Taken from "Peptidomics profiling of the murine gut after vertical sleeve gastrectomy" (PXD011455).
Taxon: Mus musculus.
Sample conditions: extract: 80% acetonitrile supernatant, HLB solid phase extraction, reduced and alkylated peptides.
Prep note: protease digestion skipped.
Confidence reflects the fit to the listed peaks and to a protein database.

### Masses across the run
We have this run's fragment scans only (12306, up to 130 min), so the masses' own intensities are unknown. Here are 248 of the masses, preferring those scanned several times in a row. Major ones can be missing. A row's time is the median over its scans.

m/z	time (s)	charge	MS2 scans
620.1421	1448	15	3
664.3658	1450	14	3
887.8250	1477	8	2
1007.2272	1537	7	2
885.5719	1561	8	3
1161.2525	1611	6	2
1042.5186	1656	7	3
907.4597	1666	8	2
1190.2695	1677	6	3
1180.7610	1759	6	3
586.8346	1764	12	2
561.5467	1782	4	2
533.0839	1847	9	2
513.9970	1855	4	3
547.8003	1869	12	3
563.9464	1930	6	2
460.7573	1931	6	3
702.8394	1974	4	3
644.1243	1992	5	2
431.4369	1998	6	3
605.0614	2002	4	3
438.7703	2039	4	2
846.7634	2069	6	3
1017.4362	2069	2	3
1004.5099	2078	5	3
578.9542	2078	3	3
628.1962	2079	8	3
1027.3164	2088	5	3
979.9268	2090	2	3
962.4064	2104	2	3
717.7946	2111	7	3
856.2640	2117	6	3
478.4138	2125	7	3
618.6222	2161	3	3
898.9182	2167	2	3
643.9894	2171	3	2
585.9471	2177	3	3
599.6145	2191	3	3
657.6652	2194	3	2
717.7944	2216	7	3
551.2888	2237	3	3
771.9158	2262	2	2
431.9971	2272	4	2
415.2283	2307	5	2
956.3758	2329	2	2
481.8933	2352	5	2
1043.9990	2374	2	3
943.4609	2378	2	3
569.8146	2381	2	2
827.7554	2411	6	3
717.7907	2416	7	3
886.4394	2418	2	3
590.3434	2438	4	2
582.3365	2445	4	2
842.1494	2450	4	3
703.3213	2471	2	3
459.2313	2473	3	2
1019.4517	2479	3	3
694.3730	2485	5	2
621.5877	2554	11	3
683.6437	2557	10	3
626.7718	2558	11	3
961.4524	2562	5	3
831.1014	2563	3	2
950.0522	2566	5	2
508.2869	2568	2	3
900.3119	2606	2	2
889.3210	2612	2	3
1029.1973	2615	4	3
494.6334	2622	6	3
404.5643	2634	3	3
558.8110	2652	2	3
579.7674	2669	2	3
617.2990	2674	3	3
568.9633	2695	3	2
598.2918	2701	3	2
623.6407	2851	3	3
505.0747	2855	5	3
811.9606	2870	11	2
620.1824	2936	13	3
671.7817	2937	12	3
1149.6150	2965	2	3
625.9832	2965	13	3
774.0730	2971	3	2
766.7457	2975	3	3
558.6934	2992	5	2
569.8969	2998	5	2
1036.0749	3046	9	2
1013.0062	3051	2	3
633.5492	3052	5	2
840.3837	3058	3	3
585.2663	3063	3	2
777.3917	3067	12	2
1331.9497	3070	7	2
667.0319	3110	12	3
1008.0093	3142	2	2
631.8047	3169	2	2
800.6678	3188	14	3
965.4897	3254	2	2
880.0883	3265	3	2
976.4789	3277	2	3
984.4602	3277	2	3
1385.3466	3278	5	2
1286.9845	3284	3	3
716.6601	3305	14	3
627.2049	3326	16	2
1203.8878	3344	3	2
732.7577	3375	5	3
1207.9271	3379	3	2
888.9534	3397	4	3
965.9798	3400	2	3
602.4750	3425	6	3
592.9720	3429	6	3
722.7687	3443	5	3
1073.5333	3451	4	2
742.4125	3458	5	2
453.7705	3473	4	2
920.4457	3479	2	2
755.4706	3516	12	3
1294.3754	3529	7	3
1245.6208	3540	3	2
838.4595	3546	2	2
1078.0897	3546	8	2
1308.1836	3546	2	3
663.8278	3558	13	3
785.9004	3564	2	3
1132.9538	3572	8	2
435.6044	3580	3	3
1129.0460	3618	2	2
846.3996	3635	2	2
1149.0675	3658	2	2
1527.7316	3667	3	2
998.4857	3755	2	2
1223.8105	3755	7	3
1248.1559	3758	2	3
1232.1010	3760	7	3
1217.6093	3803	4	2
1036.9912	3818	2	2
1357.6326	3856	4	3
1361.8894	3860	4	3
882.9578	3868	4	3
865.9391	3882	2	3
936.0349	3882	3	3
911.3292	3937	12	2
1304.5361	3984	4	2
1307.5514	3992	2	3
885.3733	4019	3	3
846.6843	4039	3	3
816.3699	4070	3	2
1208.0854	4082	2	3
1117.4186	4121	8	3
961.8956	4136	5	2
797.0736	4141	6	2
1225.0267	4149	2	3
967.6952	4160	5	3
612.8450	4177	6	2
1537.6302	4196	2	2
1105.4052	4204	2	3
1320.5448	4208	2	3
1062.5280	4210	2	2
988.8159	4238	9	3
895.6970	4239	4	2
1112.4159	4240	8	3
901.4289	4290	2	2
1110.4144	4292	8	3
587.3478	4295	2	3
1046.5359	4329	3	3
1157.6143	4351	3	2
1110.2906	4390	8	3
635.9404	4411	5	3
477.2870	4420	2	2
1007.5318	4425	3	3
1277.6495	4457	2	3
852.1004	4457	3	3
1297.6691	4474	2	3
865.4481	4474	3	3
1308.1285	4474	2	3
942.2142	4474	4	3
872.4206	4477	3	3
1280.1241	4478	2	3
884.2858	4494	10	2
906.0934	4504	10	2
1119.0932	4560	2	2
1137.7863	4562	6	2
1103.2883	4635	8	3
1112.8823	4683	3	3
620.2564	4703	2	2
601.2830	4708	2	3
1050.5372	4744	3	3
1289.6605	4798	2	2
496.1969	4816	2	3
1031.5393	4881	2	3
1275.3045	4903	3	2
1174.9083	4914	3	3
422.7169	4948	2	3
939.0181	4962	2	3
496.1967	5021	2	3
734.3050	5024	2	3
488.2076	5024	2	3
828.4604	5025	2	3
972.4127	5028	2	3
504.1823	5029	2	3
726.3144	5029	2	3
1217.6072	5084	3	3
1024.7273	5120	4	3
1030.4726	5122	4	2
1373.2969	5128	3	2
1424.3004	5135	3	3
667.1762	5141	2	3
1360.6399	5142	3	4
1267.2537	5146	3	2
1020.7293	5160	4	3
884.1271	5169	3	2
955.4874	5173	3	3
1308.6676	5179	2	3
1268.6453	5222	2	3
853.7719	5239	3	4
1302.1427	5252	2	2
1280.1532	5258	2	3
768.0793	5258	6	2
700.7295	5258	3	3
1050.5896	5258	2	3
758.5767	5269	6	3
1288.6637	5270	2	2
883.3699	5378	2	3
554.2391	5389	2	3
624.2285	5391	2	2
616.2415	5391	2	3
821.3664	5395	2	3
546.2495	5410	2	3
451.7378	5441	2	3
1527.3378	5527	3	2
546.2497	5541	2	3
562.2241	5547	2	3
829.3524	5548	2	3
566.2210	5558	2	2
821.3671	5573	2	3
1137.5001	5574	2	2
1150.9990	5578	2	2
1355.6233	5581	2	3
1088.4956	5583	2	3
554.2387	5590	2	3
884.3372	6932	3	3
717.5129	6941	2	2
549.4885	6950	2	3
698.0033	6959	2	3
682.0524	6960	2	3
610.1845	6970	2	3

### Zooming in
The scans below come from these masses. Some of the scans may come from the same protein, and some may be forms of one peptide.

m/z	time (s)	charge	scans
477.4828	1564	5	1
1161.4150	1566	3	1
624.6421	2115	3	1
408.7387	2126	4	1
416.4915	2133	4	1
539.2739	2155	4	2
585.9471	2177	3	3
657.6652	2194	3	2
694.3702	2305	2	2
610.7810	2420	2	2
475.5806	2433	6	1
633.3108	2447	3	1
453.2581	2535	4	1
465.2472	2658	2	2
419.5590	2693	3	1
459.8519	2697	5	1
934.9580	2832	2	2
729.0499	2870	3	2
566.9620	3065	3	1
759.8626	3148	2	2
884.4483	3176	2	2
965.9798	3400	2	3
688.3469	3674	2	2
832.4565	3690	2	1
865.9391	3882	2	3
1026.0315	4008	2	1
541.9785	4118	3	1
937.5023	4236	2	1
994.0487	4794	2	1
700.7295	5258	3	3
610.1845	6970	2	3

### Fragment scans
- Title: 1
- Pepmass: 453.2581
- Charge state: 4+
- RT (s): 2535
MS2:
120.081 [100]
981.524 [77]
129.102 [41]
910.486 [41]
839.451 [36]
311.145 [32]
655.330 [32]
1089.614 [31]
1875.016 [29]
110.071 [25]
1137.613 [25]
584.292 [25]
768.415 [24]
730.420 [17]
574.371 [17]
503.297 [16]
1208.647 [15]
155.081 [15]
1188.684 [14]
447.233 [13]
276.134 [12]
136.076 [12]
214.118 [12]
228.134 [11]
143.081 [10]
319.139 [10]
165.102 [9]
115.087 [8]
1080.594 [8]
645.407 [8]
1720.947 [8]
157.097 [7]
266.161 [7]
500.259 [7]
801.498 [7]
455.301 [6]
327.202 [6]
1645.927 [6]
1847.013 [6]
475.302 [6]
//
Peaks accounted for:
* 319.14 = y2 +YH
* 447.23 = y3 +K
* 584.29 = y4 +H
* 655.33 = y5 +A
* 768.42 = y6 +L
* 839.45 = y7 +A
* 910.49 = y8 +A
* 981.52 = y9 +A
* 1080.59 = y10 +V
* 1137.61 = y11 +G
* 1208.65 = y12 +A
* 276.13 = b2 +FQ
* 503.30 = b4 +KV
* 730.42 = b7 +VAG
* 1645.93 = y16-NH3
* 475.30 = a4
* 115.09 = internal AA-CO
* 129.10 = internal GV-CO
* 143.08 = internal AA
* 157.10 = internal GV
* 214.12 = internal AAA
* 228.13 = internal VAG
* 266.16 = internal HK
* 327.20 = internal VVAG
* 500.26 = internal AHKY
* 110.07 = imm H
* 120.08 = imm F
* 136.08 = imm Y
Best hit: FQKVVAGVAAALAHKYH, probability 99%
Protein: Beta-globin (Hbb-bs, A8DUK4)

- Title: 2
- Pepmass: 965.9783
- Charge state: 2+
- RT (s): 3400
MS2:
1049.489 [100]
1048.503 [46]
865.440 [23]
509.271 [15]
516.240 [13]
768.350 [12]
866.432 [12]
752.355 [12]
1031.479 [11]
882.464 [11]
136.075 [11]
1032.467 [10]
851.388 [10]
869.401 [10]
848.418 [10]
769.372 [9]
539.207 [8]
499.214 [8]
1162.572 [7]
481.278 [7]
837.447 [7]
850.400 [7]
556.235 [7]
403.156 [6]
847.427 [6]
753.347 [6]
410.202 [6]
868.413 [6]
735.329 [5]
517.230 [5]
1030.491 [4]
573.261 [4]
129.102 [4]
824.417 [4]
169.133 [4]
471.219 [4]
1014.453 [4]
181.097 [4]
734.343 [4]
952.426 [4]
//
Peaks accounted for:
* 952.43 = y9
* 1049.49 = y10 +P
* 1162.57 = y11 +L
* 403.16 = b4
* 516.24 = b5 +L
* 573.26 = b6 +G
* 882.46 = b9 +PVL
* 1031.48 = y10-H2O
* 1032.47 = y10-NH3
* 499.21 = b5-NH3
* 556.24 = b6-NH3
* 752.36 = b8-NH3
* 865.44 = b9-NH3
* 410.20 = internal PPTN
* 509.27 = internal PPTNV
* 136.08 = imm Y
Best hit: SSNNLGPVLPPTNVGSNTY, probability 90%
Protein: Islet amyloid polypeptide (Iapp, P12968)

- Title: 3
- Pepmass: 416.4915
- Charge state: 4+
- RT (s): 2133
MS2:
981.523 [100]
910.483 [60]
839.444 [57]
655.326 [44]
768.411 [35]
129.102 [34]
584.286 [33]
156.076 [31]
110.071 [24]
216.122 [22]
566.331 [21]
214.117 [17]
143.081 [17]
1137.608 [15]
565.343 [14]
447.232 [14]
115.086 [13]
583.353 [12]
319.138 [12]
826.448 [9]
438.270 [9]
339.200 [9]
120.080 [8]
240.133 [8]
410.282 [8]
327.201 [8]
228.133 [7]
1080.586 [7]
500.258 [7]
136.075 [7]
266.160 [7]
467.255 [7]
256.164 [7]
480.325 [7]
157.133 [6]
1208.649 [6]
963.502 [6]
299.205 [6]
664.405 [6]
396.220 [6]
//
Against scan 1, this peptide measures about 147.07 Da lighter. Shared peaks include scan 1's y5, y6, y7, y8, y9, y10, y11 and y12. Shifted by that mass: that scan's b7 to 583.35 (b6 here).
Peaks accounted for:
* 156.08 = y1 +H
* 319.14 = y2 +Y
* 447.23 = y3 +K
* 584.29 = y4 +H
* 655.33 = y5 +A
* 768.41 = y6 +L
* 839.44 = y7 +A
* 910.48 = y8 +A
* 981.52 = y9 +A
* 1080.59 = y10 +V
* 1137.61 = y11 +G
* 1208.65 = y12 +A
* 583.35 = b6
* 240.13 = b2-NH3
* 120.08 = b2-H2O²⁺
* 339.20 = b3-NH3
* 438.27 = b4-NH3
* 565.34 = b6-H2O
* 566.33 = b6-NH3
* 664.41 = b7-H2O
* 115.09 = internal AA-CO
* 143.08 = internal AA
* 214.12 = internal AAA
* 228.13 = internal VAG
* 256.16 = internal AAL
* 266.16 = internal HK
* 327.20 = internal VVAG
* 500.26 = internal AHKY
* 110.07 = imm H
* 136.08 = imm Y
Best hit: QKVVAGVAAALAHKYH, probability 99%
Protein: Beta-globin (Hbb-bs, A8DUK4)

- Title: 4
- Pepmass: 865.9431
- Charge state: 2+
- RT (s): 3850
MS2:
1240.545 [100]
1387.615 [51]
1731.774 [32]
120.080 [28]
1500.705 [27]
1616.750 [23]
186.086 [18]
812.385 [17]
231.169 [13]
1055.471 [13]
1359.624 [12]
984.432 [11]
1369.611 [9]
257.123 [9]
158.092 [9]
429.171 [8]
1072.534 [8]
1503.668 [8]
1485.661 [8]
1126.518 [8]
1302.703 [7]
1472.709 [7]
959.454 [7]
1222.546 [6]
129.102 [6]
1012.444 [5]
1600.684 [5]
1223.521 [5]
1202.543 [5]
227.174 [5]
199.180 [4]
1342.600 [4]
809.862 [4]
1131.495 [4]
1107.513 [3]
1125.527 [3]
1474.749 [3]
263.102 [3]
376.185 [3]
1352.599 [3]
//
Peaks accounted for:
* 231.17 = y2 +LV
* 1302.70 = y11
* 1474.75 = y13 +GD
* 186.09 = b2 +NA
* 257.12 = b3 +A
* 429.17 = b5 +GD
* 1012.44 = b10
* 1125.53 = b11 +L
* 1240.55 = b12 +D
* 1387.62 = b13 +F
* 1500.71 = b14 +L
* 1107.51 = b11-H2O
* 1222.55 = b12-H2O
* 1223.52 = b12-NH3
* 1369.61 = b13-H2O
* 158.09 = a2
* 1359.62 = a13
* 1472.71 = a14
* 199.18 = internal LL-CO
* 227.17 = internal LL
* 263.10 = internal DF
* 376.19 = internal LDF
* 120.08 = imm F
Best hit: NAAGDPNRESLDFLLV, probability 99%
Protein: Islet amyloid polypeptide (Iapp, P12968)

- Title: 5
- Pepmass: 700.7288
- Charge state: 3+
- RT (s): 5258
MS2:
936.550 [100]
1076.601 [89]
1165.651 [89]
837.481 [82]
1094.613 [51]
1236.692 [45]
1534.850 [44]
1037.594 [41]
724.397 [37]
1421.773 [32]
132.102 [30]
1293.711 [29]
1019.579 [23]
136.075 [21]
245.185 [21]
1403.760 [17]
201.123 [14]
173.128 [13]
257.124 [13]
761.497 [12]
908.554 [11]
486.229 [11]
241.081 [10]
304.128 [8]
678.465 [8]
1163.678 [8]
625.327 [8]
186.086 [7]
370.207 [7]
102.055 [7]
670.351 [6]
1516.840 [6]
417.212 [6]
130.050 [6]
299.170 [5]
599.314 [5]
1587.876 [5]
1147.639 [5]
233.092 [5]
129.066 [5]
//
Peaks accounted for:
* 132.10 = y1 +L
* 245.19 = y2 +L
* 130.05 = b1 +[Acetyl]-S
* 625.33 = b5
* 724.40 = b6 +V
* 837.48 = b7 +L
* 936.55 = b8 +V
* 1037.59 = b9 +T
* 1094.61 = b10 +G
* 1165.65 = b11 +A
* 1236.69 = b12 +A
* 1293.71 = b13 +G
* 1421.77 = b14 +Q
* 1534.85 = b15 +I
* 241.08 = b2-H2O
* 1019.58 = b9-H2O
* 1076.60 = b10-H2O
* 1147.64 = b11-H2O
* 1403.76 = b14-H2O
* 1516.84 = b15-H2O
* 1587.88 = b16-H2O
* 102.06 = a1
* 908.55 = a8
* 129.07 = internal GA
* 173.13 = internal VT-CO
* 186.09 = internal GQ
* 201.12 = internal VT
* 257.12 = internal AGQ
* 299.17 = internal GQI
* 370.21 = internal AGQI
* 678.47 = internal PIRVLV
* 136.08 = imm Y
Best hit: [Acetyl]-SEPIRVLVTGAAGQIAYSLL, probability 99%
Protein: Malate dehydrogenase, cytoplasmic (Mdh1, P14152)

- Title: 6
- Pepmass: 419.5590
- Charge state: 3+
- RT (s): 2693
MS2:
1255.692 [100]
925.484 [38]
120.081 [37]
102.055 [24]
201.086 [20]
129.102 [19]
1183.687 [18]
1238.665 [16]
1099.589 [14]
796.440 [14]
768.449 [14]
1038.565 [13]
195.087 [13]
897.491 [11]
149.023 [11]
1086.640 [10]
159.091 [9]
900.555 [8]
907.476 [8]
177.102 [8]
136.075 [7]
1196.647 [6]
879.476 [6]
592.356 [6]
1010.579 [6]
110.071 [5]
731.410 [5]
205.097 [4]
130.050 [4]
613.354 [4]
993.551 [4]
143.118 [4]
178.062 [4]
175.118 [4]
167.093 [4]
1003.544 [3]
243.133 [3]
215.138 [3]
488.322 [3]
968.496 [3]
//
Peaks accounted for:
* 195.09 = b2 +GH
* 592.36 = b6
* 796.44 = b8 +GF
* 925.48 = b9 +E
* 1038.57 = b10 +L
* 201.09 = y2-H2O
* 907.48 = b9-H2O
* 167.09 = a2
* 768.45 = a8
* 897.49 = a9
* 1010.58 = a10
* 102.06 = imm E
* 110.07 = imm H
* 120.08 = imm F
Best hit: GHKVGLGFELEA, probability 90%
Protein: Non-selective voltage-gated ion channel VDAC3 (Vdac3, Q60931)

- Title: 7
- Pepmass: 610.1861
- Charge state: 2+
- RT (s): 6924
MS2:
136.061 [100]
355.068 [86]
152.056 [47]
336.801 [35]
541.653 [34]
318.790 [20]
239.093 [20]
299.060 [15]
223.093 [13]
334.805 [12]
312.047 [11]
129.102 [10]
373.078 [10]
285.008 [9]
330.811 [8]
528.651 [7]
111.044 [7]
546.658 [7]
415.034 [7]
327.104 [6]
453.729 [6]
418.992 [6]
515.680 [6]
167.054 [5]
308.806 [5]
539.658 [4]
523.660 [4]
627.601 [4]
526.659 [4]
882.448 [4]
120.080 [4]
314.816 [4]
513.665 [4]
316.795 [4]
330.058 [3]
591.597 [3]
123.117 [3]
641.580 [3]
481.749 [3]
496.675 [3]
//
Peaks accounted for: -
Best hit: unknown

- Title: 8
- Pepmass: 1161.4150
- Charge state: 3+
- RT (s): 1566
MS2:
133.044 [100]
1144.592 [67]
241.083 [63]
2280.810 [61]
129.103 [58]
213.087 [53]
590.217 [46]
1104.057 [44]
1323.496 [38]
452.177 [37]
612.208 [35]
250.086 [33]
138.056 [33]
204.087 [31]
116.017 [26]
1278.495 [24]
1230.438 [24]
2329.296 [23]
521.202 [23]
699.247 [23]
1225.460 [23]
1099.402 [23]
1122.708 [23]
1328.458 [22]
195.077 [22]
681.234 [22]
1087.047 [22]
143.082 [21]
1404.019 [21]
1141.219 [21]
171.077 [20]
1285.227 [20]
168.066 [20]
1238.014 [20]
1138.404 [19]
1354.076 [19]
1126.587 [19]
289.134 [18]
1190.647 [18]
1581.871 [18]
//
Peaks accounted for: -
Best hit: unassigned

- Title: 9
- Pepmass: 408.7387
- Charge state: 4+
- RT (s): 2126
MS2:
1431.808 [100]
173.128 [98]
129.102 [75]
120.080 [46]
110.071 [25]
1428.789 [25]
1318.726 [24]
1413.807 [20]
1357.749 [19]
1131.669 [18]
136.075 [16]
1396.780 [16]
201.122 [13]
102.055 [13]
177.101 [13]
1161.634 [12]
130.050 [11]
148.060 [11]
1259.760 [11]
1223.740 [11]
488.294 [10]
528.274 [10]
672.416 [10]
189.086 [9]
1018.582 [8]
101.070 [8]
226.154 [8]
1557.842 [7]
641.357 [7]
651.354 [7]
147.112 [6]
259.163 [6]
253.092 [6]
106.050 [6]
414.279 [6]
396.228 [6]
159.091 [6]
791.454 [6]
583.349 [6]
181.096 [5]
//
Peaks accounted for:
* 791.45 = y7
* 396.23 = y7²⁺
* 1018.58 = y9 +NL
* 1131.67 = y10 +I
* 1259.76 = y11 +K
* 1431.81 = y13 +GD
* 201.12 = b2 +SL
* 1413.81 = b13
* 1357.75 = y12-NH3
* 1396.78 = b13-NH3
* 173.13 = a2
* 189.09 = internal TS
* 101.07 = imm Q
Best hit: SLGDKINLSQKKTSL, probability 90%
Protein: Coatomer subunit beta (Copb1, Q9JIF7)

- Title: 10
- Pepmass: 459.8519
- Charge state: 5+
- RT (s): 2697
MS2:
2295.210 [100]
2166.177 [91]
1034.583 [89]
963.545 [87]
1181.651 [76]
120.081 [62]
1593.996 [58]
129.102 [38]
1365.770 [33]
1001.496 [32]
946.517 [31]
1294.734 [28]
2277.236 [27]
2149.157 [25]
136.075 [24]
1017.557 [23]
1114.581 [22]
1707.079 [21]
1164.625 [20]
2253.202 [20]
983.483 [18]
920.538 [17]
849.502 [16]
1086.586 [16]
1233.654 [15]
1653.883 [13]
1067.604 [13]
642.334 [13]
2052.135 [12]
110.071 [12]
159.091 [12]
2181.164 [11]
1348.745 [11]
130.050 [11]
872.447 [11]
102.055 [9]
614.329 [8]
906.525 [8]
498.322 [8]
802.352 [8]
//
Peaks accounted for:
* 906.53 = y7
* 963.55 = y8 +G
* 1034.58 = y9 +A
* 1181.65 = y10 +F
* 1294.73 = y11 +I
* 1365.77 = y12 +A
* 1653.88 = y14 +C[Carbamidomethyl]K
* 2166.18 = y18
* 130.05 = b1 +[Acetyl]-S
* 642.33 = b5
* 1001.50 = b8 +C[Carbamidomethyl]KA
* 1114.58 = b9 +I
* 946.52 = y8-NH3
* 1017.56 = y9-NH3
* 1164.63 = y10-NH3
* 1348.75 = y12-NH3
* 2149.16 = y18-NH3
* 983.48 = b8-H2O
* 102.06 = a1
* 1086.59 = a9
* 2295.21 = prec
* 120.08 = imm F
* 136.08 = imm Y
* 159.09 = imm W
Best hit: [Acetyl]-SGRLWC[Carbamidomethyl]KAIFAGYKRGLRN, probability 99%
Protein: Large ribosomal subunit protein eL33 (Rpl35a, O55142)

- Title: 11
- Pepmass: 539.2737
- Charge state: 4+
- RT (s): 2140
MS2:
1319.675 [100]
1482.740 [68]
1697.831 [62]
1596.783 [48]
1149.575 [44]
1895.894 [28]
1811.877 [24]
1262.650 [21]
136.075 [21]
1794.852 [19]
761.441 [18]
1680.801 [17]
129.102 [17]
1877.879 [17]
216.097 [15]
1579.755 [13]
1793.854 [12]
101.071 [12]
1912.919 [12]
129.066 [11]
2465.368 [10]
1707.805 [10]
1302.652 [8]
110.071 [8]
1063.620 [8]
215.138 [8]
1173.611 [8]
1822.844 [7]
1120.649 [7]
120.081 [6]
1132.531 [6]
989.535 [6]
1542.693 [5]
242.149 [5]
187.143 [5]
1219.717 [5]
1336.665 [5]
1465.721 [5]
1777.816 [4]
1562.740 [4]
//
Peaks accounted for:
* 761.44 = y6
* 989.54 = y8 +LD
* 1149.58 = y9 +C[Carbamidomethyl]
* 1262.65 = y10 +I
* 1319.68 = y11 +G
* 1482.74 = y12 +Y
* 1596.78 = y13 +N
* 1697.83 = y14 +T
* 1811.88 = y15 +N
* 1912.92 = y16 +T
* 129.07 = b2 +GA
* 242.15 = b3 +I
* 1302.65 = y11-NH3
* 1465.72 = y12-NH3
* 1579.76 = y13-NH3
* 1680.80 = y14-NH3
* 1793.85 = y15-H2O
* 1794.85 = y15-NH3
* 1895.89 = y16-NH3
* 101.07 = a2
* 187.14 = internal IT-CO
* 215.14 = internal IT
* 216.10 = internal TN
* 136.08 = imm Y
Best hit: GAITNTNYGIC[Carbamidomethyl]LDSRRSKQ, probability 99%
Protein: Colipase (Clps, Q9CQC2)

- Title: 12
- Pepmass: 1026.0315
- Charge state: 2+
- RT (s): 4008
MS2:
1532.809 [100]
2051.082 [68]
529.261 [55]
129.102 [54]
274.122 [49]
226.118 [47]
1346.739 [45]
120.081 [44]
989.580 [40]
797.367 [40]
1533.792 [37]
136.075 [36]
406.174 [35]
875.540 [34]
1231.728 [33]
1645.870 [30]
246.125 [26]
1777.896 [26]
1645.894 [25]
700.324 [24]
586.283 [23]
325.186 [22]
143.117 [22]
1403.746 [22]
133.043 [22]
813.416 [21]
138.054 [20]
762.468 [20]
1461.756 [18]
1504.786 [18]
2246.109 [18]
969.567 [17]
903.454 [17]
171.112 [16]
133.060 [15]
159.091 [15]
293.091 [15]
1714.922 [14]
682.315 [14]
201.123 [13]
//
Peaks accounted for:
* 133.06 = y1 +N
* 406.17 = y3 +C[Carbamidomethyl]L
* 226.12 = b3 +APG
* 762.47 = b8
* 875.54 = b9 +I
* 989.58 = b10 +N
* 1231.73 = b12 +LE
* 1346.74 = b13 +D
* 1403.75 = b14 +G
* 1532.81 = b15 +E
* 1645.89 = b16 +I
* 903.45 = b17²⁺ +C[Carbamidomethyl]
* 133.04 = imm C(cam)
Best hit: APGPRGLIINLEDGEIC[Carbamidomethyl]LN, probability 98%
Protein: Colipase (Clps, Q9CQC2)

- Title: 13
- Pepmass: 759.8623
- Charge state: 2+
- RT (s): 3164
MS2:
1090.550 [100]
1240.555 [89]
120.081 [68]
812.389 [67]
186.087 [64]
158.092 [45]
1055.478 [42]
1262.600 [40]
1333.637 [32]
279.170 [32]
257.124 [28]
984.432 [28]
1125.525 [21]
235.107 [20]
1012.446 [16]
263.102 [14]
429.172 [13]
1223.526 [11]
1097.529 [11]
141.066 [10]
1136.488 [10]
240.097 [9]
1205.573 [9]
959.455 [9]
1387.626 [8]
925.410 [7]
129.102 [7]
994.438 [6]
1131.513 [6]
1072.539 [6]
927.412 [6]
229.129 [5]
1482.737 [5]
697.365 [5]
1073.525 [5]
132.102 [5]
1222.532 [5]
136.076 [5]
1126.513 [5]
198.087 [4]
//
Relative to scan 4, this peptide measures about 212.16 Da lighter. Recurring here: scan 4's b2, b3, b5, b10, b11, b12 and b13. Moved by the same mass: scan 4's y11 to 1090.55 (y9 here), y13 to 1262.60 (y11 here).
Peaks accounted for:
* 132.10 = y1 +L
* 279.17 = y2 +F
* 1090.55 = y9
* 1205.57 = y10 +D
* 1262.60 = y11 +G
* 1333.64 = y12 +A
* 186.09 = b2 +NA
* 257.12 = b3 +A
* 429.17 = b5 +GD
* 925.41 = b9
* 1012.45 = b10 +S
* 1125.53 = b11 +L
* 1240.56 = b12 +D
* 1387.63 = b13 +F
* 1072.54 = y9-H2O
* 1073.53 = y9-NH3
* 240.10 = b3-NH3
* 994.44 = b10-H2O
* 1222.53 = b12-H2O
* 1223.53 = b12-NH3
* 158.09 = a2
* 229.13 = a3
* 1097.53 = a11
* 235.11 = internal DF-CO
* 263.10 = internal DF
* 697.37 = internal PNRESL
* 120.08 = imm F
Best hit: NAAGDPNRESLDFL, probability 99%
Protein: Islet amyloid polypeptide (Iapp, P12968)

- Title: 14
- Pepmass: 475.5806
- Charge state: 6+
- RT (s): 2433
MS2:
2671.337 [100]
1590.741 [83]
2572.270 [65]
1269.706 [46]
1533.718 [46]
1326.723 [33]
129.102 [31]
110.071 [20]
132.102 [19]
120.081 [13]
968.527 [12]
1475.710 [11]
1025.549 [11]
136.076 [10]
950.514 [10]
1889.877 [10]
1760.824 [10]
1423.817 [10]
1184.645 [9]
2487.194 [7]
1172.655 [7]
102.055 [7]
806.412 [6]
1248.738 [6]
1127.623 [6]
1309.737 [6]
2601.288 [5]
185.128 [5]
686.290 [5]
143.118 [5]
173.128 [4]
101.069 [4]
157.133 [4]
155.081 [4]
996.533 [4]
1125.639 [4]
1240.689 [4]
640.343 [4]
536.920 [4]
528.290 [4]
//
Peaks accounted for: -
Best hit: unknown

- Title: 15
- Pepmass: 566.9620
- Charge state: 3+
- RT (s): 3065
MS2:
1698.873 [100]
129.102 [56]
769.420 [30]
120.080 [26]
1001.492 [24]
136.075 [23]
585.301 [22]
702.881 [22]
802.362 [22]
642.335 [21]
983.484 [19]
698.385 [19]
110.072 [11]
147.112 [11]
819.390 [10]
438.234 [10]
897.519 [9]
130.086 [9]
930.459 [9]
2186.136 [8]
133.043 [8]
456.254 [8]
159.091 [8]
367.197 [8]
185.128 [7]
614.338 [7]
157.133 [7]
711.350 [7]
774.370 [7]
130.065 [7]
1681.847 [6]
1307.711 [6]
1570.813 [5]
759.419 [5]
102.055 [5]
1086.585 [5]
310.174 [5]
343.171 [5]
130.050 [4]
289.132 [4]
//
Relative to scan 10, the neutral mass is about 596.36 Da lighter. Recurring here: that scan's b1, b5 and b8. Shifted by that mass: scan 10's y7 to 310.17 (y2 here), y9 to 438.23 (y4 here), y10 to 585.30 (y5 here), y11 to 698.39 (y6 here), y12 to 769.42 (y7 here).
Peaks accounted for:
* 147.11 = y1 +K
* 310.17 = y2 +Y
* 367.20 = y3 +G
* 438.23 = y4 +A
* 585.30 = y5 +F
* 698.39 = y6 +I
* 769.42 = y7 +A
* 897.52 = y8 +K
* 130.05 = b1 +[Acetyl]-S
* 343.17 = b3 +GR
* 456.25 = b4 +L
* 642.34 = b5 +W
* 802.36 = b6 +C[Carbamidomethyl]
* 930.46 = b7 +K
* 1001.49 = b8 +A
* 129.10 = y1-H2O
* 130.09 = y1-NH3
* 983.48 = b8-H2O
* 102.06 = a1
* 614.34 = a5
* 774.37 = a6
* 1698.87 = prec
* 157.13 = internal AI-CO
* 185.13 = internal AI
* 289.13 = internal C[Carbamidomethyl]K
* 120.08 = imm F
* 133.04 = imm C(cam)
* 136.08 = imm Y
* 159.09 = imm W
Best hit: [Acetyl]-SGRLWC[Carbamidomethyl]KAIFAGYK, probability 99%
Protein: Large ribosomal subunit protein eL33 (Rpl35a, O55142)

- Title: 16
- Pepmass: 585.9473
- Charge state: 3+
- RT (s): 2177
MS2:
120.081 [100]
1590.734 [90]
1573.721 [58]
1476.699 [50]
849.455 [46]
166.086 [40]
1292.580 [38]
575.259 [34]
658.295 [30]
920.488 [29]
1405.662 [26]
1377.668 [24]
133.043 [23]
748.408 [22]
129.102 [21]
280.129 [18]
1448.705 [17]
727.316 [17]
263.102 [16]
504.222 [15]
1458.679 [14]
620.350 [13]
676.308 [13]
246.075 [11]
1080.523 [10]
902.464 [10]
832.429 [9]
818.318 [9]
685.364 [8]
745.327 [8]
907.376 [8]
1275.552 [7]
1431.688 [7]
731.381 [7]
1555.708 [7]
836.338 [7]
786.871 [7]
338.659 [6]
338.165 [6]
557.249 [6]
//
Peaks accounted for:
* 166.09 = y1 +F
* 280.13 = y2 +N
* 620.35 = y5 +RLA
* 748.41 = y6 +Q
* 849.46 = y7 +T
* 920.49 = y8 +A
* 1080.52 = y9 +C[Carbamidomethyl]
* 504.22 = b4
* 575.26 = b5 +A
* 676.31 = b6 +T
* 338.66 = b6²⁺
* 836.34 = b7 +C[Carbamidomethyl]
* 907.38 = b8 +A
* 1292.58 = b11 +TQR
* 1405.66 = b12 +L
* 1476.70 = b13 +A
* 1590.73 = b14 +N
* 263.10 = y2-NH3
* 731.38 = y6-NH3
* 832.43 = y7-NH3
* 557.25 = b5-H2O
* 658.30 = b6-H2O
* 1275.55 = b11-NH3
* 1458.68 = b13-H2O
* 1573.72 = b14-NH3
* 786.87 = b14-H2O²⁺
* 1377.67 = a12
* 1448.71 = a13
* 120.08 = imm F
* 133.04 = imm C(cam)
Best hit: KC[Carbamidomethyl]NTATC[Carbamidomethyl]ATQRLANF, probability 99%
Protein: Islet amyloid polypeptide (Iapp, P12968)

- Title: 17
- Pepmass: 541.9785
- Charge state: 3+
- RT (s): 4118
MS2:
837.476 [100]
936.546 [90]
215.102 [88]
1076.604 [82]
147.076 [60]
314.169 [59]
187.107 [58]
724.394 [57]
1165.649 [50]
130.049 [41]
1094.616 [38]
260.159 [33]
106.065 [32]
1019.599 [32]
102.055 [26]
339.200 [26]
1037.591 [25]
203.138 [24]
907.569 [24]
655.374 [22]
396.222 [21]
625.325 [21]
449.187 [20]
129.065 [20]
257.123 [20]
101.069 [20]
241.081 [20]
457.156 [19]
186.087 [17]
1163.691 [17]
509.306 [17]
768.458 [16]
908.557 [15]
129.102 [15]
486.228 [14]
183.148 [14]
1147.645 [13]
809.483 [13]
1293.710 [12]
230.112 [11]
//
Against scan 5, the neutral mass is about 476.25 Da lighter. Recurring here: scan 5's b5, b6, b7, b8, b9, b10, b11 and b13.
Peaks accounted for:
* 203.14 = y2 +IA
* 130.05 = b1 +[Acetyl]-S
* 625.33 = b5
* 724.39 = b6 +V
* 837.48 = b7 +L
* 936.55 = b8 +V
* 1037.59 = b9 +T
* 1094.62 = b10 +G
* 1165.65 = b11 +A
* 1293.71 = b13 +AG
* 314.17 = y3-NH3
* 241.08 = b2-H2O
* 1076.60 = b10-H2O
* 1147.65 = b11-H2O
* 102.06 = a1
* 809.48 = a7
* 908.56 = a8
* 129.07 = internal GA
* 186.09 = internal GQ
* 230.11 = internal TGA
* 257.12 = internal AGQ
* 101.07 = imm Q
Best hit: [Acetyl]-SEPIRVLVTGAAGQIA, probability 90%
Protein: Malate dehydrogenase, cytoplasmic (Mdh1, P14152)

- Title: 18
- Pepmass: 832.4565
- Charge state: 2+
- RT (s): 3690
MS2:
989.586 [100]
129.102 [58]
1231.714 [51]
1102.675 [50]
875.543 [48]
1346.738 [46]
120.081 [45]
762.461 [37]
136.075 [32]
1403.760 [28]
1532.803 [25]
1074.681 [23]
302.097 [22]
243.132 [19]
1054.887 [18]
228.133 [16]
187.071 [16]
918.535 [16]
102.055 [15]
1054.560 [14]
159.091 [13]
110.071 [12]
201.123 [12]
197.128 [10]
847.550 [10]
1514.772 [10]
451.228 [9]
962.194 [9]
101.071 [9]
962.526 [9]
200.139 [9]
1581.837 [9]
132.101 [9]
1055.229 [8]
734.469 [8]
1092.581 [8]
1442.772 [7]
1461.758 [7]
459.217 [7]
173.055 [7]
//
Relative to scan 12, the neutral mass is about 387.15 Da lighter. Recurring here: that scan's b8, b9, b10, b12, b13, b14 and b15.
Peaks accounted for:
* 132.10 = y1 +I
* 762.46 = b8
* 875.54 = b9 +I
* 989.59 = b10 +N
* 1102.68 = b11 +L
* 1231.71 = b12 +E
* 1346.74 = b13 +D
* 1403.76 = b14 +G
* 1532.80 = b15 +E
* 243.13 = y2-H2O
* 734.47 = a8
* 847.55 = a9
* 1074.68 = a11
* 173.06 = internal DG
* 187.07 = internal GE
* 200.14 = internal IN-CO
* 228.13 = internal IN
* 302.10 = internal EDG
* 102.06 = imm E
Best hit: APGPRGLIINLEDGEI, probability 99%
Protein: Colipase (Clps, Q9CQC2)

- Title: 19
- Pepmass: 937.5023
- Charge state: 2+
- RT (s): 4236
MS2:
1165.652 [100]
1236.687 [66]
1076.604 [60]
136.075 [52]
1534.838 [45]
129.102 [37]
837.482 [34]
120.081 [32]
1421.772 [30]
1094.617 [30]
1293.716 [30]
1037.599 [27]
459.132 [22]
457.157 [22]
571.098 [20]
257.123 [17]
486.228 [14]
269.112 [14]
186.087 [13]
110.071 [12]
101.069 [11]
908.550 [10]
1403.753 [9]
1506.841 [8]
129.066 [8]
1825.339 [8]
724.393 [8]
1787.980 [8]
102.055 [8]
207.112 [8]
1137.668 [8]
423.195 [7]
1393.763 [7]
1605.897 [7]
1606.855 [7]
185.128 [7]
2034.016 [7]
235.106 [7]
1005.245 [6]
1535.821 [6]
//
Relative to scan 5, this peptide measures about 226.17 Da lighter. Recurring here: scan 5's b7, b9, b10, b11, b12, b13, b14 and b15.
Peaks accounted for:
* 269.11 = y2 +YS
* 724.39 = b6
* 837.48 = b7 +L
* 1037.60 = b9 +VT
* 1094.62 = b10 +G
* 1165.65 = b11 +A
* 1236.69 = b12 +A
* 1293.72 = b13 +G
* 1421.77 = b14 +Q
* 1534.84 = b15 +I
* 1605.90 = b16 +A
* 1076.60 = b10-H2O
* 1403.75 = b14-H2O
* 102.06 = a1
* 129.07 = internal GA
* 185.13 = internal IA
* 186.09 = internal GQ
* 207.11 = internal AY-CO
* 235.11 = internal AY
* 257.12 = internal AGQ
* 101.07 = imm Q
* 136.08 = imm Y
Best hit: [Acetyl]-SEPIRVLVTGAAGQIAYS, probability 99%
Protein: Malate dehydrogenase, cytoplasmic (Mdh1, P14152)

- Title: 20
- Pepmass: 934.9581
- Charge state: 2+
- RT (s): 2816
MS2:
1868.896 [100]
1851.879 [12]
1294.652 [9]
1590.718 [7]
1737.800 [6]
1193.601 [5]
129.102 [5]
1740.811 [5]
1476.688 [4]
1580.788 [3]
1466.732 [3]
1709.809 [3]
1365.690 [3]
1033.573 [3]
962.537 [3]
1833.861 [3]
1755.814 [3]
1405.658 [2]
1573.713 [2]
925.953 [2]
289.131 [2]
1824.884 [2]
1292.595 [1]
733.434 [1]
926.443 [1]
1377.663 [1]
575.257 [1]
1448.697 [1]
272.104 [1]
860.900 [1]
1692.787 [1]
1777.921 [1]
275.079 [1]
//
Compared with scan 16, this peptide measures about 113.08 Da heavier. Recurring here: scan 16's b5, b11, b12, b13 and b14. Shifted by that mass: scan 16's y5 to 733.43 (y6 here), y7 to 962.54 (y8 here), y8 to 1033.57 (y9 here), y9 to 1193.60 (y10 here).
Peaks accounted for:
* 733.43 = y6
* 962.54 = y8 +TQ
* 1033.57 = y9 +A
* 1193.60 = y10 +C[Carbamidomethyl]
* 1294.65 = y11 +T
* 1365.69 = y12 +A
* 1466.73 = y13 +T
* 1580.79 = y14 +N
* 1740.81 = y15 +C[Carbamidomethyl]
* 289.13 = b2 +KC[Carbamidomethyl]
* 575.26 = b5 +NTA
* 1292.60 = b11
* 1405.66 = b12 +L
* 1476.69 = b13 +A
* 1590.72 = b14 +N
* 1737.80 = b15 +F
* 272.10 = b2-NH3
* 1573.71 = b14-NH3
* 860.90 = b15-NH3²⁺
* 1377.66 = a12
* 1448.70 = a13
* 1709.81 = a15
* 925.95 = prec-H2O²⁺
* 926.44 = prec-NH3²⁺
* 1868.90 = prec
Best hit: KC[Carbamidomethyl]NTATC[Carbamidomethyl]ATQRLANFL, probability 99%
Protein: Islet amyloid polypeptide (Iapp, P12968)

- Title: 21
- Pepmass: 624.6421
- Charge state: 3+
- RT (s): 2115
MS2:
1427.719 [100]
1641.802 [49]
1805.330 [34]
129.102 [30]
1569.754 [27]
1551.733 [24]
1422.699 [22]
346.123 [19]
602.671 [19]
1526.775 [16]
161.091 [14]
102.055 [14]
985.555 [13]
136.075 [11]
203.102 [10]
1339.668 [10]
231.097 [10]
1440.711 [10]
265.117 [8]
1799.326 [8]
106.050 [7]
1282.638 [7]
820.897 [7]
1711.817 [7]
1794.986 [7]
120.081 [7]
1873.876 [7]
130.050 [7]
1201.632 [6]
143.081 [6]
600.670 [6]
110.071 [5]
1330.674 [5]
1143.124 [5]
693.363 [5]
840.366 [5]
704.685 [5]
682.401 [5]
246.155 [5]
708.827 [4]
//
Peaks accounted for:
* 161.09 = y2 +AA
* 682.40 = b6
* 1282.64 = b11
* 1339.67 = b12 +G
* 1440.71 = b13 +T
* 1569.75 = b14 +E
* 820.90 = b15²⁺ +A
* 1711.82 = b16 +A
* 143.08 = y2-H2O
* 1422.70 = b13-H2O
* 1551.73 = b14-H2O
* 102.06 = imm E
* 110.07 = imm H
* 120.08 = imm F
Best hit: VHKAFVEVNEEGTEAAAA, probability 90%
Protein: Serpin B6 (Serpinb6, Q60854)

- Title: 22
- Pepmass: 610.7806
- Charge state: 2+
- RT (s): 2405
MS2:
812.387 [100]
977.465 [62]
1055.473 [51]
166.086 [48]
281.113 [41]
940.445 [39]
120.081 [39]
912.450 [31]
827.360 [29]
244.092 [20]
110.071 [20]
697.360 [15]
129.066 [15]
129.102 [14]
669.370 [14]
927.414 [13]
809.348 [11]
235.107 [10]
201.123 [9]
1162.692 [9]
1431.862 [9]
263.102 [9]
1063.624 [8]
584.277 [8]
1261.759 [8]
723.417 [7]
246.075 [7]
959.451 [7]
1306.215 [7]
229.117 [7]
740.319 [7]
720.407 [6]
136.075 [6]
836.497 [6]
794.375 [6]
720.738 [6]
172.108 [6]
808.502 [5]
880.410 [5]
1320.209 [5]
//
Peaks accounted for:
* 166.09 = y1 +F
* 281.11 = y2 +D
* 880.41 = y7
* 977.47 = y8 +P
* 129.07 = b2 +AG
* 244.09 = b3 +D
* 827.36 = b8
* 940.45 = b9 +L
* 1055.47 = b10 +D
* 263.10 = y2-H2O
* 959.45 = y8-H2O
* 809.35 = b8-H2O
* 912.45 = a9
* 201.12 = internal SL
* 229.12 = internal LD
* 584.28 = internal PNRES
* 697.36 = internal PNRESL
* 120.08 = imm F
Best hit: AGDPNRESLDF, probability 99%
Protein: Islet amyloid polypeptide (Iapp, P12968)

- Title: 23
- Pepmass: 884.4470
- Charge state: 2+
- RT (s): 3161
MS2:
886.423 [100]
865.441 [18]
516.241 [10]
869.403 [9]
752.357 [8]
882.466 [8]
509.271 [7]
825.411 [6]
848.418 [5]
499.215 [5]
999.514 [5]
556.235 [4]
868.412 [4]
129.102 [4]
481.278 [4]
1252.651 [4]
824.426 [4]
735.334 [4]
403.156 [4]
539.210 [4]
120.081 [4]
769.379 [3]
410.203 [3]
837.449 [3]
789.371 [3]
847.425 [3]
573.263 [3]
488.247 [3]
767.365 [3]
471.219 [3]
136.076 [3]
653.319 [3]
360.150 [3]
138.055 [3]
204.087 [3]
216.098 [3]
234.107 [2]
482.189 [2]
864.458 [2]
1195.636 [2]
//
Against scan 2, this peptide measures about 163.06 Da lighter. The peaks in common include that scan's b4, b5, b6 and b9. Moved by the same mass: that scan's y9 to 789.37 (y8 here), y10 to 886.42 (y9 here), y11 to 999.51 (y10 here).
Peaks accounted for:
* 234.11 = y2 +NT
* 789.37 = y8
* 886.42 = y9 +P
* 999.51 = y10 +L
* 1195.64 = y12 +PV
* 1252.65 = y13 +G
* 403.16 = b4
* 516.24 = b5 +L
* 573.26 = b6 +G
* 769.38 = b8 +PV
* 882.47 = b9 +L
* 216.10 = y2-H2O
* 360.15 = y4-H2O
* 868.41 = y9-H2O
* 869.40 = y9-NH3
* 499.22 = b5-NH3
* 556.24 = b6-NH3
* 752.36 = b8-NH3
* 864.46 = b9-H2O
* 865.44 = b9-NH3
* 488.25 = a5
* 410.20 = internal PPTN
* 509.27 = internal PPTNV
Best hit: SSNNLGPVLPPTNVGSNT, probability 90%
Protein: Islet amyloid polypeptide (Iapp, P12968)

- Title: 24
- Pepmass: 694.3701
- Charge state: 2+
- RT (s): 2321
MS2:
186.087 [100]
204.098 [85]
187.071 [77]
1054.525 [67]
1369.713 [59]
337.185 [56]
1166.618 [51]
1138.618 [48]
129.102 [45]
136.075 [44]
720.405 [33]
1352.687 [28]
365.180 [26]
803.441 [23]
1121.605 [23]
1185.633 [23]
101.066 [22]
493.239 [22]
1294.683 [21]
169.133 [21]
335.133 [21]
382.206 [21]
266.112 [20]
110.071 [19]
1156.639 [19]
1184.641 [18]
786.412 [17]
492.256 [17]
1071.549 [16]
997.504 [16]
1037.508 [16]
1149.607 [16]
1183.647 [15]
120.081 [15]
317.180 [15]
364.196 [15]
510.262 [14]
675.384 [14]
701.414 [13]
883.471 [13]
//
Peaks accounted for:
* 204.10 = y2 +QG
* 317.18 = y3 +L
* 186.09 = b2 +QG
* 382.21 = b4 +PV
* 510.26 = b5 +Q
* 1071.55 = b10
* 1184.64 = b11 +L
* 187.07 = y2-NH3
* 1185.63 = y11-NH3
* 266.11 = b3-NH3
* 364.20 = b4-H2O
* 365.18 = b4-NH3
* 492.26 = b5-H2O
* 493.24 = b5-NH3
* 720.41 = b7-NH3
* 883.47 = b8-NH3
* 997.50 = b9-NH3
* 1054.53 = b10-NH3
* 1166.62 = b11-H2O
* 1294.68 = b12-H2O
* 1156.64 = a11
* 335.13 = internal YNG
* 136.08 = imm Y
Best hit: QGPVQKVYNGLQG, probability 90%
Protein: DnaJ homolog subfamily B member 11 (Dnajb11, Q99KV1)

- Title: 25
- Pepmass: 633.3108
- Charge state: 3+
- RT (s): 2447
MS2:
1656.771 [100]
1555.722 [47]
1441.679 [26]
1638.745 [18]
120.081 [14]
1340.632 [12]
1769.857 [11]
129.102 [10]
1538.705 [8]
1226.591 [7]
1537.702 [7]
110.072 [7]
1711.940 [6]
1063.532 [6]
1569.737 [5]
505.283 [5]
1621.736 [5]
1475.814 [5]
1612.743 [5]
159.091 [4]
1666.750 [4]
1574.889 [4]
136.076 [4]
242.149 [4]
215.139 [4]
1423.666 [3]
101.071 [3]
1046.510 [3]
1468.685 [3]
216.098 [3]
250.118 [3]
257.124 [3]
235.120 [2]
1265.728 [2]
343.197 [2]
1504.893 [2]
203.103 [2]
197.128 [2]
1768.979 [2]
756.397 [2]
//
Against scan 11, this peptide measures about 256.16 Da lighter. The peaks in common include that scan's b3. Moved by the same mass: that scan's y6 to 505.28 (y4 here), y11 to 1063.53 (y9 here), y12 to 1226.59 (y10 here), y13 to 1340.63 (y11 here), y14 to 1441.68 (y12 here).
Peaks accounted for:
* 505.28 = y4
* 1063.53 = y9
* 1226.59 = y10 +Y
* 1340.63 = y11 +N
* 1441.68 = y12 +T
* 1555.72 = y13 +N
* 1656.77 = y14 +T
* 1769.86 = y15 +I
* 242.15 = b3 +GAI
* 343.20 = b4 +T
* 1046.51 = y9-NH3
* 1423.67 = y12-H2O
* 1537.70 = y13-H2O
* 1538.71 = y13-NH3
* 101.07 = a2
* 197.13 = internal IT-H2O
* 215.14 = internal IT
* 216.10 = internal TN
* 136.08 = imm Y
Best hit: GAITNTNYGIC[Carbamidomethyl]LDSRRS, probability 99%
Protein: Colipase (Clps, Q9CQC2)

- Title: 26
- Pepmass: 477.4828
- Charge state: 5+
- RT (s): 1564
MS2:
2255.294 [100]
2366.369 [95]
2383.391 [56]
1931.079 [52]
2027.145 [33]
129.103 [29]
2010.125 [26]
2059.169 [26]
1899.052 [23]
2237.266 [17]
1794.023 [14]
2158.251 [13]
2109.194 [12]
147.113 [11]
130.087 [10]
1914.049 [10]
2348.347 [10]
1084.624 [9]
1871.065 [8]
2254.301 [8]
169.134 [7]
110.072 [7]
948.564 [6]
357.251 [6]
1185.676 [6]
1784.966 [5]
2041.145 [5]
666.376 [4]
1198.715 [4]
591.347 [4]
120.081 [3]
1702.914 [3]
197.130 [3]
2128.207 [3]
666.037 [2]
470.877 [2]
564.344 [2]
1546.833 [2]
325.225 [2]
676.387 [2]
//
Peaks accounted for:
* 147.11 = y1 +K
* 357.25 = y3 +PL
* 1084.62 = y9
* 1185.68 = y10 +T
* 1794.02 = y17
* 1931.08 = y18 +H
* 2059.17 = y19 +K
* 2158.25 = y20 +V
* 2255.29 = y21 +P
* 325.23 = b3 +KPV
* 564.34 = b11²⁺
* 1198.72 = b12 +A
* 1914.05 = b18
* 2027.15 = b19 +I
* 676.39 = b19³⁺
* 2237.27 = b21 +PL
* 129.10 = y1-H2O
* 130.09 = y1-NH3
* 2041.15 = y19-H2O
* 591.35 = b12-NH3²⁺
* 2010.13 = b19-NH3
* 2383.39 = prec
* 169.13 = internal PV-CO
* 197.13 = internal PV
* 110.07 = imm H
* 120.08 = imm F
Best hit: KPVKHGRPGIGATHSSRFIPLK, probability 99%
Protein: Small ribosomal subunit protein uS19 (Rps15, P62843)

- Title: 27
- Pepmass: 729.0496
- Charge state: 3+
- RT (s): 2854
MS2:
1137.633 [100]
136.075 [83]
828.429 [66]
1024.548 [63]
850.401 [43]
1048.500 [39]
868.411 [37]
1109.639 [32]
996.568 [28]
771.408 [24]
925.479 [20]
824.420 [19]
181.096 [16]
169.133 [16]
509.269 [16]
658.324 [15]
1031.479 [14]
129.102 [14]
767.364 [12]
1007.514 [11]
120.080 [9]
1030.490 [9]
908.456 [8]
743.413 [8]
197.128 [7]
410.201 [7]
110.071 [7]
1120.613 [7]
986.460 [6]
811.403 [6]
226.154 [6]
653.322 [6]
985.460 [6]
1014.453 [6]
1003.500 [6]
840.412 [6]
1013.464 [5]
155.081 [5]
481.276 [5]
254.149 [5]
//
Peaks accounted for:
* 181.10 = y1 +Y-[Amidated]
* 1048.50 = y10
* 658.32 = b6
* 771.41 = b7 +L
* 828.43 = b8 +G
* 925.48 = b9 +P
* 1024.55 = b10 +V
* 1137.63 = b11 +L
* 1030.49 = y10-H2O
* 1031.48 = y10-NH3
* 120.08 = b2-NH3²⁺
* 811.40 = b8-NH3
* 908.46 = b9-NH3
* 1007.51 = b10-NH3
* 1120.61 = b11-NH3
* 743.41 = a7
* 1109.64 = a11
* 155.08 = internal GP
* 169.13 = internal PV-CO
* 197.13 = internal PV
* 254.15 = internal GPV
* 410.20 = internal PPTN
* 509.27 = internal PPTNV
* 136.08 = imm Y
Best hit: VRSSNNLGPVLPPTNVGSNTY-[Amidated], probability 90%
Protein: Islet amyloid polypeptide (Iapp, P12968)

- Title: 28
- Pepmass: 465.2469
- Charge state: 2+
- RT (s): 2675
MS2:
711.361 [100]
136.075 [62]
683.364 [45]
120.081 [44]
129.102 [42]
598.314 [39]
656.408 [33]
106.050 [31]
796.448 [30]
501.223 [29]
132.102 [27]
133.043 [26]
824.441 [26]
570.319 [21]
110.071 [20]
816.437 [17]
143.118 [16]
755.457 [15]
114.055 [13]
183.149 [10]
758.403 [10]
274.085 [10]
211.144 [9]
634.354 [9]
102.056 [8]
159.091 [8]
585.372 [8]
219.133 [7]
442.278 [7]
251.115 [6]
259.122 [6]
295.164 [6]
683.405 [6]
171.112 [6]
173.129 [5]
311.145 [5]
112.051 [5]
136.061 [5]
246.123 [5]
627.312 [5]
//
Peaks accounted for:
* 106.05 = y1 +S
* 219.13 = y2 +I
* 585.37 = y5 +RPL
* 656.41 = y6 +A
* 816.44 = y7 +C[Carbamidomethyl]
* 114.06 = b1 +[Acetyl]-A
* 274.09 = b2 +C[Carbamidomethyl]
* 501.22 = b4 +AR
* 251.12 = b4²⁺
* 711.36 = b6 +PL
* 824.44 = b7 +I
* 683.36 = a6
* 796.45 = a7
* 133.04 = imm C(cam)
Best hit: [Acetyl]-AC[Carbamidomethyl]ARPLIS, probability 95%
Protein: Large ribosomal subunit protein uL4 (Rpl4, Q9D8E6)

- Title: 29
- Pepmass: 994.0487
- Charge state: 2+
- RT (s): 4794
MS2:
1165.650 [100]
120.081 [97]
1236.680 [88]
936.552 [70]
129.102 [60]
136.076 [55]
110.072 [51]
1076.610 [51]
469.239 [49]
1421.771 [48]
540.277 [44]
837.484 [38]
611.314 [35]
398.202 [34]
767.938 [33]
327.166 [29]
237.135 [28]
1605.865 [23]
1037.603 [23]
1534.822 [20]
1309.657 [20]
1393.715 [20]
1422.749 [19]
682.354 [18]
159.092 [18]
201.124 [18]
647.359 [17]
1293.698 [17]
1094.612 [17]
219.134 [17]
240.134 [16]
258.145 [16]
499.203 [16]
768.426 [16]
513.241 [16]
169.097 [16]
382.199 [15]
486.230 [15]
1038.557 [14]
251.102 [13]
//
Against scan 5, this peptide measures about 113.08 Da lighter. The peaks in common include that scan's b7, b8, b9, b10, b11, b12, b13 and b14.
Peaks accounted for:
* 219.13 = y2 +SL
* 382.20 = y3 +Y
* 837.48 = b7
* 936.55 = b8 +V
* 1037.60 = b9 +T
* 1094.61 = b10 +G
* 1165.65 = b11 +A
* 1236.68 = b12 +A
* 1293.70 = b13 +G
* 647.36 = b13²⁺
* 1421.77 = b14 +Q
* 767.94 = b15²⁺ +I
* 1605.87 = b16 +A
* 201.12 = y2-H2O
* 1076.61 = b10-H2O
* 240.13 = internal VTG-H2O
* 251.10 = internal YS
* 258.15 = internal VTG
* 136.08 = imm Y
Best hit: [Acetyl]-SEPIRVLVTGAAGQIAYSL, probability 99%
Protein: Malate dehydrogenase, cytoplasmic (Mdh1, P14152)

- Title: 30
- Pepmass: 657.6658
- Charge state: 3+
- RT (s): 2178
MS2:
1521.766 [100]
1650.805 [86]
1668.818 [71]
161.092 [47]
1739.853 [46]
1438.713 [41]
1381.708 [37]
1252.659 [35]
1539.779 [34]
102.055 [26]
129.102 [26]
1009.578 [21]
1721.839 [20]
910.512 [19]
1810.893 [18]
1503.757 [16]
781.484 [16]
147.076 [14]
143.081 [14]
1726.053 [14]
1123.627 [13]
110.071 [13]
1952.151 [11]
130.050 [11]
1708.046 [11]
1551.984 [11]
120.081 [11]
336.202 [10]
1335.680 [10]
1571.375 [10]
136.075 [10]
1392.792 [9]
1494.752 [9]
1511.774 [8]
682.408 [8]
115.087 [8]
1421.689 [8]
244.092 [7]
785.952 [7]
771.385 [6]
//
Relative to scan 21, this peptide measures about 99.07 Da heavier. Recurring here: that scan's y2. Moved by the same mass: that scan's b11 to 1381.71 (b12 here), b13 to 1539.78 (b14 here), b14 to 1668.82 (b15 here), b16 to 1810.89 (b17 here).
Peaks accounted for:
* 161.09 = y2 +AA
* 336.20 = b3 +VVH
* 682.41 = b6 +KAF
* 910.51 = b8 +VE
* 1009.58 = b9 +V
* 1123.63 = b10 +N
* 1252.66 = b11 +E
* 1381.71 = b12 +E
* 1539.78 = b14 +GT
* 1668.82 = b15 +E
* 1739.85 = b16 +A
* 1810.89 = b17 +A
* 143.08 = y2-H2O
* 1421.69 = b13-NH3
* 1521.77 = b14-H2O
* 1650.81 = b15-H2O
* 1721.84 = b16-H2O
* 1511.77 = a14
* 244.09 = internal NE
* 102.06 = imm E
* 110.07 = imm H
* 120.08 = imm F
Best hit: VVHKAFVEVNEEGTEAAAA, probability 99%
Protein: Serpin B6 (Serpinb6, Q60854)

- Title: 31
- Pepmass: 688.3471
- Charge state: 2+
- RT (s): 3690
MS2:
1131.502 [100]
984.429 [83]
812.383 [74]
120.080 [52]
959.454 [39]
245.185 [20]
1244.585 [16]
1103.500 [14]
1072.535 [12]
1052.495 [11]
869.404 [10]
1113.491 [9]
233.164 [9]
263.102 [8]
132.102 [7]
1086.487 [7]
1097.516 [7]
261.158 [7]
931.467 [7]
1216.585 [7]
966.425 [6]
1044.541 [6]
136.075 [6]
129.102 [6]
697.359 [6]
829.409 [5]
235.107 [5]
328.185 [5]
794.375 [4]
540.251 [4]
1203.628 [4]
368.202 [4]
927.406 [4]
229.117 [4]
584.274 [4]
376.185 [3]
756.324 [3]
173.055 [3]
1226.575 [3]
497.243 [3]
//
Peaks accounted for:
* 132.10 = y1 +L
* 245.19 = y2 +L
* 1203.63 = y10
* 173.06 = b2 +GD
* 540.25 = b5 +PNR
* 756.32 = b7 +ES
* 869.40 = b8 +L
* 984.43 = b9 +D
* 1131.50 = b10 +F
* 1244.59 = b11 +L
* 966.43 = b9-H2O
* 1113.49 = b10-H2O
* 1226.58 = b11-H2O
* 1103.50 = a10
* 1216.59 = a11
* 229.12 = internal LD
* 233.16 = internal FL-CO
* 235.11 = internal DF-CO
* 261.16 = internal FL
* 263.10 = internal DF
* 368.20 = internal PNR
* 376.19 = internal LDF
* 497.24 = internal PNRE
* 584.27 = internal PNRES
* 697.36 = internal PNRESL
* 120.08 = imm F
Best hit: GDPNRESLDFLL, probability 99%
Protein: Islet amyloid polypeptide (Iapp, P12968)

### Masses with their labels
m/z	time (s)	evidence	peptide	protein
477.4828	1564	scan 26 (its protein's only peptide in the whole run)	KPVKHGRPGIGATHSSRFIPLK	Rps15 (rests on one peptide)
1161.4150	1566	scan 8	unknown	-
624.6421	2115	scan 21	VHKAFVEVNEEGTEAAAA	Serpinb6
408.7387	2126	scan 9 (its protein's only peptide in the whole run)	SLGDKINLSQKKTSL	Copb1 (rests on one peptide)
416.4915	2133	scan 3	QKVVAGVAAALAHKYH	Hbb-bs
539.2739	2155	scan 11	GAITNTNYGIC[Carbamidomethyl]LDSRRSKQ	Clps
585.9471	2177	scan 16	KC[Carbamidomethyl]NTATC[Carbamidomethyl]ATQRLANF	Iapp
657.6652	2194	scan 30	VVHKAFVEVNEEGTEAAAA	Serpinb6
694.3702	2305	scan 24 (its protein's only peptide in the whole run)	QGPVQKVYNGLQG	Dnajb11 (rests on one peptide)
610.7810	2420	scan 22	AGDPNRESLDF	Iapp
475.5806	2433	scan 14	unknown	-
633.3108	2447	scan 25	GAITNTNYGIC[Carbamidomethyl]LDSRRS	Clps
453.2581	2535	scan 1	FQKVVAGVAAALAHKYH	Hbb-bs
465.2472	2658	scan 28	[Acetyl]-AC[Carbamidomethyl]ARPLIS	Rpl4
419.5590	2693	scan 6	GHKVGLGFELEA	Vdac3
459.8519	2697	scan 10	[Acetyl]-SGRLWC[Carbamidomethyl]KAIFAGYKRGLRN	Rpl35a
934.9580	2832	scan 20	KC[Carbamidomethyl]NTATC[Carbamidomethyl]ATQRLANFL	Iapp
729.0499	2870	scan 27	VRSSNNLGPVLPPTNVGSNTY-[Amidated]	Iapp
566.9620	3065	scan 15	[Acetyl]-SGRLWC[Carbamidomethyl]KAIFAGYK	Rpl35a
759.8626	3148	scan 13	NAAGDPNRESLDFL	Iapp
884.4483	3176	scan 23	SSNNLGPVLPPTNVGSNT	Iapp
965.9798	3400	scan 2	SSNNLGPVLPPTNVGSNTY	Iapp
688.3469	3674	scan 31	GDPNRESLDFLL	Iapp
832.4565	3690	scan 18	APGPRGLIINLEDGEI	Clps
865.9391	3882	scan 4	NAAGDPNRESLDFLLV	Iapp
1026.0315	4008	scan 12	APGPRGLIINLEDGEIC[Carbamidomethyl]LN	Clps
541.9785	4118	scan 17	[Acetyl]-SEPIRVLVTGAAGQIA	Mdh1
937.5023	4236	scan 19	[Acetyl]-SEPIRVLVTGAAGQIAYS	Mdh1
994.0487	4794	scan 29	[Acetyl]-SEPIRVLVTGAAGQIAYSL	Mdh1
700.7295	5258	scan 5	[Acetyl]-SEPIRVLVTGAAGQIAYSLL	Mdh1
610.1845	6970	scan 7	unknown	-

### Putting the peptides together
- Scans 1 and 3: 2 peptides of Beta-globin (Hbb-bs, A8DUK4). These scans cover residues 131-147 of its 147 residues.
- Scans 2, 4, 13, 16, 20, 22, 23, 27 and 31: 9 peptides of Islet amyloid polypeptide (Iapp, P12968). These scans cover residues 38-74 and 78-93 of its 93 residues.
- Scans 5, 17, 19 and 29: 4 peptides of Malate dehydrogenase, cytoplasmic (Mdh1, P14152). These scans cover residues 2-21 of its 334 residues.
- Scans 10 and 15: 2 peptides of Large ribosomal subunit protein eL33 (Rpl35a, O55142). These scans cover residues 2-20 of its 110 residues.
- Scans 11, 12, 18 and 25: 4 peptides of Colipase (Clps, Q9CQC2). These scans cover residues 19-37 and 95-113 of its 113 residues.
- Scans 21 and 30: 2 peptides of Serpin B6 (Serpinb6, Q60854). These scans cover residues 317-335 of its 378 residues.